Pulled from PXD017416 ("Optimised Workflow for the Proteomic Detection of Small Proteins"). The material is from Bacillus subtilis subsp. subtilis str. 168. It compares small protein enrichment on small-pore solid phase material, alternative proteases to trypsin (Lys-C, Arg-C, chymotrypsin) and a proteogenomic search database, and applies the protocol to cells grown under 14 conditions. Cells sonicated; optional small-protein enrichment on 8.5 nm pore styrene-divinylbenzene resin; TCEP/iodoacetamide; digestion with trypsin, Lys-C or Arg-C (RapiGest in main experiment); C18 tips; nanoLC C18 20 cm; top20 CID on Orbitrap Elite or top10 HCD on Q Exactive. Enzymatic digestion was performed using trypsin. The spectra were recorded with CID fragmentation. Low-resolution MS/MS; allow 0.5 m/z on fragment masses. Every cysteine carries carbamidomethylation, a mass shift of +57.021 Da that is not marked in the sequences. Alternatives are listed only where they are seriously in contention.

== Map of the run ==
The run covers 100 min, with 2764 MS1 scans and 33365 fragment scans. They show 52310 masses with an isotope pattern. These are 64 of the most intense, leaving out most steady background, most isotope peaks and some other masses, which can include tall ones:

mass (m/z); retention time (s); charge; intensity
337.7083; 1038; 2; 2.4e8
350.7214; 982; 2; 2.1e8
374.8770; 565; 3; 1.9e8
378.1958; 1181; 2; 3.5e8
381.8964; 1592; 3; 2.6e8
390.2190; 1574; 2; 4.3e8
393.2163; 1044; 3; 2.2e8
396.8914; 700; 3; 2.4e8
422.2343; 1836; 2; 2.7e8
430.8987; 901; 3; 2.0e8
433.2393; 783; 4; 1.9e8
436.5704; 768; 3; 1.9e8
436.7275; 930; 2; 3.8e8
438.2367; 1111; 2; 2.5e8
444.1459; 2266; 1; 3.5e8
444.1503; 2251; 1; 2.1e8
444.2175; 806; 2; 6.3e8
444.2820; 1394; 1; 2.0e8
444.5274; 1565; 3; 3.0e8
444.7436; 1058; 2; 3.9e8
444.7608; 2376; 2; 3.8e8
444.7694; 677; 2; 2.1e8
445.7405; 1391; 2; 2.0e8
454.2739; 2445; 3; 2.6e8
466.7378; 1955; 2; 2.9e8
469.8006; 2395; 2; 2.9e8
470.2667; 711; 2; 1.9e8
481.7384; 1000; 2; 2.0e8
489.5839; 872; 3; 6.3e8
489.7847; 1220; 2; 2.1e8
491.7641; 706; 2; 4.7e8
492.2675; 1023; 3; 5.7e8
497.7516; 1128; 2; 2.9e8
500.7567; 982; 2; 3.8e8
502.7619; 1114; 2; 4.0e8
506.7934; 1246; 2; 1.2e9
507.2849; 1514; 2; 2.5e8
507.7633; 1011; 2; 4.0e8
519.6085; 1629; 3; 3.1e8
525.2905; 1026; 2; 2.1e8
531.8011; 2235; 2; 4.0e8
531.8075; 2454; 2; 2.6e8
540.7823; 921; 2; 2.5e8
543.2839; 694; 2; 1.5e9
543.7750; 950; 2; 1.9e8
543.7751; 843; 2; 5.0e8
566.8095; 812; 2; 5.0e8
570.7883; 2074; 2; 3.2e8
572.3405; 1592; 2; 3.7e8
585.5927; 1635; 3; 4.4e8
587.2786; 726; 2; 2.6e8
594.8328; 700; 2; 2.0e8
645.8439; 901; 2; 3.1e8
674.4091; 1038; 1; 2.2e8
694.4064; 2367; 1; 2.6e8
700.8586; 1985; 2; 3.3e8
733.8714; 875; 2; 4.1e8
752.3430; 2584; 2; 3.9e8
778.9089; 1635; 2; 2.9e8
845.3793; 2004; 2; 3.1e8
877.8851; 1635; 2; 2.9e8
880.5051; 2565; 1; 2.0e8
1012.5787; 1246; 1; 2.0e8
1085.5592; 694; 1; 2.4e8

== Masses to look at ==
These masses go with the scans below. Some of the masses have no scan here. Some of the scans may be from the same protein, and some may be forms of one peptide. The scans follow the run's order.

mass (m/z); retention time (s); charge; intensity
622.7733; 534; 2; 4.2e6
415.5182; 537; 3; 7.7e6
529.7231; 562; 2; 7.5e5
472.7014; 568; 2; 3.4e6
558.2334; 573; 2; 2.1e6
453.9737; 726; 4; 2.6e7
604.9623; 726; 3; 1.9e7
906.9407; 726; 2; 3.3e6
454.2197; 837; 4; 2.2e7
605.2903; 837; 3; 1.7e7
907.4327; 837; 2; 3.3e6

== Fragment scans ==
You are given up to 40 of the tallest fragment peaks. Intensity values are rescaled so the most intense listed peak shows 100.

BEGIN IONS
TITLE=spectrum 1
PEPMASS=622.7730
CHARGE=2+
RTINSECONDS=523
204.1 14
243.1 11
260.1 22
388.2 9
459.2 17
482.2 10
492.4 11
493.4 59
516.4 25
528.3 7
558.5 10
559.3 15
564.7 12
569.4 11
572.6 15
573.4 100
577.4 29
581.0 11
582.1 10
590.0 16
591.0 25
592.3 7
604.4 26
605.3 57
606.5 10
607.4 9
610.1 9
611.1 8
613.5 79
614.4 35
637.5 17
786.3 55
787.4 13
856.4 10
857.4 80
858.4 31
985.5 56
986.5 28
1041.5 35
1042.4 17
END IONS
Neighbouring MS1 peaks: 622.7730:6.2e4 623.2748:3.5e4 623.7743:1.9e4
Best hit: VCKACGSYN(+0.98)GK - high, 98%
Source protein: Large ribosomal subunit protein bL32 (rpmF, O34687)
Interpreted peaks: 204.1: y2, 260.1: b2, 388.2: b3, 459.2: b4, 482.2: y4, 493.4: y9++, 569.4: y5, 573.4: y10++, 613.5: p-H2O++, 786.3: y7, 787.4: y7 isotope, 857.4: y8, 858.4: y8 isotope, 985.5: y9, 986.5: y9 isotope, 1041.5: b9, 1042.4: b9 isotope

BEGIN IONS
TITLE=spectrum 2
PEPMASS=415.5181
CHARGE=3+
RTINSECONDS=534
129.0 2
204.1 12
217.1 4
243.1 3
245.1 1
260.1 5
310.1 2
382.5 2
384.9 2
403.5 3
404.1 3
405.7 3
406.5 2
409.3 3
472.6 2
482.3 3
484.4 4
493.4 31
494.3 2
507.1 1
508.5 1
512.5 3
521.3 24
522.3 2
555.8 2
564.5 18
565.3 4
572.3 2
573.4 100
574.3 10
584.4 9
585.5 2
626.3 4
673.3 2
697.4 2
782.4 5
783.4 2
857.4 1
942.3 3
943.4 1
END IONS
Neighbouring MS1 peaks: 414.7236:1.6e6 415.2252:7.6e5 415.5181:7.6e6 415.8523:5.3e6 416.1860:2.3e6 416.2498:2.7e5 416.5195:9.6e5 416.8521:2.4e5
The same neutral mass as scan 1, in a different charge state and at about the same time. The peaks in common include that scan's b2, y2, y4, y8, y9++ and y10++.
Best hit: VCKACGSYN(+0.98)GK - high, 98%
Source protein: Large ribosomal subunit protein bL32 (rpmF, O34687)
Interpreted peaks: 204.1: y2, 260.1: b2, 482.3: y4, 484.4: y9-H2O++, 493.4: y9++, 521.3: b9++, 564.5: y10-H2O++, 573.4: y10++, 626.3: y6, 857.4: y8

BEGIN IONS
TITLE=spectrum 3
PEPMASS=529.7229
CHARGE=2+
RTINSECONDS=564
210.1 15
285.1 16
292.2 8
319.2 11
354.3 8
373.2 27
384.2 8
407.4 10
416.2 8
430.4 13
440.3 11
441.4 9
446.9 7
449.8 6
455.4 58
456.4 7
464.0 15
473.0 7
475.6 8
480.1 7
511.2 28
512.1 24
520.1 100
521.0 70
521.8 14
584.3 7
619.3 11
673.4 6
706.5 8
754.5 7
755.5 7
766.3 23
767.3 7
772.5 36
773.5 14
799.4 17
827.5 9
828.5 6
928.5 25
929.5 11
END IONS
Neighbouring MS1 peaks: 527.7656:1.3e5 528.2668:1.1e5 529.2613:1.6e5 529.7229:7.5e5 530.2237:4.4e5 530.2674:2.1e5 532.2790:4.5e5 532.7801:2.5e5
Best hit: VCKACGSYN - fairly high, 95%
Source protein: Large ribosomal subunit protein bL32 (rpmF, O34687)
Interpreted peaks: 440.3: y4, 464.0: b8++, 480.1: y8++, 619.3: b5, 799.4: y7

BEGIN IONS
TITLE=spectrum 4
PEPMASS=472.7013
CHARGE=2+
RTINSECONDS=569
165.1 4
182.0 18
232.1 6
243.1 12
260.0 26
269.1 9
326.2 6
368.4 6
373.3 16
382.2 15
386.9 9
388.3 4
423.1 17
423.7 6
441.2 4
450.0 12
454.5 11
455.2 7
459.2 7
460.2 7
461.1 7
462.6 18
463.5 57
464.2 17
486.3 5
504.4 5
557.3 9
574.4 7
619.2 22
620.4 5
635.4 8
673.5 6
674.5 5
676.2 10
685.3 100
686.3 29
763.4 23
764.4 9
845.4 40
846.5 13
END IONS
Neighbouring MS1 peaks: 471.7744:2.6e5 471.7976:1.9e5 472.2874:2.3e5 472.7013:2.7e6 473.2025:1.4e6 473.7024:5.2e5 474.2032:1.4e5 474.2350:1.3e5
Relative to scan 3, this peptide measures about 114.04 Da lighter. Recurring here: that scan's b5. Moved by the same mass, divided by the ion's charge: scan 3's y4 to 326.2 (y3 here), y7 to 685.3 (y6 here), y8++ to 423.1 (y7++ here).
Best hit: VCKACGSY - high, 99%
Source protein: Large ribosomal subunit protein bL32 (rpmF, O34687)
Interpreted peaks: 165.1: y1-NH3, 182.0: y1, 232.1: a2, 243.1: b2-NH3, 260.0: b2, 269.1: y2, 326.2: y3, 382.2: b7++, 388.3: b3, 423.1: y7++, 441.2: b4-H2O, 459.2: b4, 463.5: p-H2O++, 557.3: y5, 619.2: b5, 620.4: b5 isotope, 676.2: b6, 685.3: y6, 686.3: y6 isotope, 763.4: b7, 764.4: b7 isotope, 845.4: y7, 846.5: y7 isotope

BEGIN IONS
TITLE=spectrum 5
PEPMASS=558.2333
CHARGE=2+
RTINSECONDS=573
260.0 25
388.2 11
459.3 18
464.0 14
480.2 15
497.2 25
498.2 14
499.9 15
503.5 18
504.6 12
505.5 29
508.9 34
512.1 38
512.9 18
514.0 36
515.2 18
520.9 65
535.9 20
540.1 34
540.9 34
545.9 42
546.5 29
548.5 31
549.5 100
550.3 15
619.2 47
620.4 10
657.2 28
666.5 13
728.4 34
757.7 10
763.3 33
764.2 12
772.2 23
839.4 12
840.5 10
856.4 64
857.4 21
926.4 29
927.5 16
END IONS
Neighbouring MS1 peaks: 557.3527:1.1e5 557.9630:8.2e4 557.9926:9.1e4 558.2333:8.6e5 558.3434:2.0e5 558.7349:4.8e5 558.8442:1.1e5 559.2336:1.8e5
Relative to scan 3, the neutral mass is about 57.02 Da heavier. Shared peaks include that scan's b5. Shifted by that mass, divided by the ion's charge: scan 3's y4 to 497.2 (y5 here), y7 to 856.4 (y8 here), y8++ to 508.9 (y9++ here).
Best hit: VCKACGSYNG - high, 99%
Source protein: Large ribosomal subunit protein bL32 (rpmF, O34687)
Interpreted peaks: 260.0: b2, 388.2: b3, 459.3: b4, 480.2: y5-NH3, 497.2: y5, 508.9: y9++, 520.9: b9++, 549.5: p-H2O++, 619.2: b5, 620.4: b5 isotope, 657.2: y6, 728.4: y7, 763.3: b7, 764.2: b7 isotope, 856.4: y8, 857.4: y8 isotope, 926.4: b8, 927.5: b8 isotope

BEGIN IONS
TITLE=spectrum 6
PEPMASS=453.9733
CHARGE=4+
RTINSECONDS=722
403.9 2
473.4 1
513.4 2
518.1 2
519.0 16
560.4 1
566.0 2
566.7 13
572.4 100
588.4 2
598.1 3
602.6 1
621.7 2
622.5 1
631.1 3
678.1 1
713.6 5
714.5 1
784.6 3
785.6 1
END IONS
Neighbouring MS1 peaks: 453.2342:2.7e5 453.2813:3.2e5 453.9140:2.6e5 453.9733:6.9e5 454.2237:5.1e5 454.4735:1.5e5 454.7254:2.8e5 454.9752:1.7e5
Best hit: VCKACGSYNGKDINVK - high, 99%
Source protein: Large ribosomal subunit protein bL32 (rpmF, O34687)
Interpreted peaks: 519.0: y14+++, 572.4: y15+++, 588.4: y5, 598.1: y11++, 713.6: y13++, 784.6: b14++

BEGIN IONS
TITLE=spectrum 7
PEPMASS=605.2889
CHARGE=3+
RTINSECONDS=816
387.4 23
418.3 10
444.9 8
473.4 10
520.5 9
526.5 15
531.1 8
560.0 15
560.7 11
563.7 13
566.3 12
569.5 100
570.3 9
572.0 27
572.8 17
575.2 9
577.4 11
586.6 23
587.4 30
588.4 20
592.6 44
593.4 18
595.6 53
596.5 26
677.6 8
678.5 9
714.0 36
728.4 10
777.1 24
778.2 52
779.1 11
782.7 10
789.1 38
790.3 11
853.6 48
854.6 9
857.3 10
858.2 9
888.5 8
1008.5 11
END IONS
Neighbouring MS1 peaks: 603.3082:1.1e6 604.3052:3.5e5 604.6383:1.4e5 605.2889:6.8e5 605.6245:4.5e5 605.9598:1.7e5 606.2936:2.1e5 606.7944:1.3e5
Best hit: VCKACGSYN(+0.98)GKDINVK - fairly high, 95%
Source protein: Large ribosomal subunit protein bL32 (rpmF, O34687)
Interpreted peaks: 387.4: y7++, 444.9: y8++, 473.4: y4, 526.5: y9++, 569.5: y10++, 678.5: y12++, 714.0: y13++, 778.2: y14++, 888.5: y8

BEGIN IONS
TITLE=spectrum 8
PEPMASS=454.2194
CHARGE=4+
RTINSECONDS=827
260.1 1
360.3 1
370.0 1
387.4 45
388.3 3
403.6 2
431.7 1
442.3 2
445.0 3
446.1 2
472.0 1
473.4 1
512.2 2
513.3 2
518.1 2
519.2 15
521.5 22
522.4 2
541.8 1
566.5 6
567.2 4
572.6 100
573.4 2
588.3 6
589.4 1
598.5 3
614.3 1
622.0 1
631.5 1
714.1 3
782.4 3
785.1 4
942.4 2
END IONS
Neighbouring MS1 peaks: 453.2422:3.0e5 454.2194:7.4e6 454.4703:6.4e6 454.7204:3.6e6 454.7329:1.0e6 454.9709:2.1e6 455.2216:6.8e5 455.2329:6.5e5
The same neutral mass as scan 7, at another charge and at about the same time. The peaks in common include that scan's y7++, y8++ and y13++.
Best hit: VCKACGSYN(+0.98)GKDINVK - fairly high, 95%
Source protein: Large ribosomal subunit protein bL32 (rpmF, O34687)
Interpreted peaks: 387.4: y7++, 445.0: y8++, 519.2: y14+++, 521.5: b9++, 572.6: y15+++, 588.3: y5, 589.4: y5 isotope, 598.5: y11++, 714.1: y13++, 785.1: b14++

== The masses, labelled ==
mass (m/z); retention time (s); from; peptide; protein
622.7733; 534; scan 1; VCKACGSYN(+0.98)GK; rpmF
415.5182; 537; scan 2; VCKACGSYN(+0.98)GK; rpmF
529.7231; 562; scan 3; VCKACGSYN; rpmF
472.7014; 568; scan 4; VCKACGSY; rpmF
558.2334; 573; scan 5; VCKACGSYNG; rpmF
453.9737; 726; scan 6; VCKACGSYNGKDINVK; rpmF
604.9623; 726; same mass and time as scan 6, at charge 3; VCKACGSYNGKDINVK; rpmF
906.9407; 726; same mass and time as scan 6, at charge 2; VCKACGSYNGKDINVK; rpmF
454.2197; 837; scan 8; VCKACGSYN(+0.98)GKDINVK; rpmF
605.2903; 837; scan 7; VCKACGSYN(+0.98)GKDINVK; rpmF
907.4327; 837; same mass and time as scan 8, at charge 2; VCKACGSYN(+0.98)GKDINVK; rpmF

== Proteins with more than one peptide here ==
- Scans 1, 2, 3, 4, 5, 6, 7 and 8: 5 peptides of Large ribosomal subunit protein bL32 (rpmF, O34687). These scans cover residues 42-57 of its 59 residues.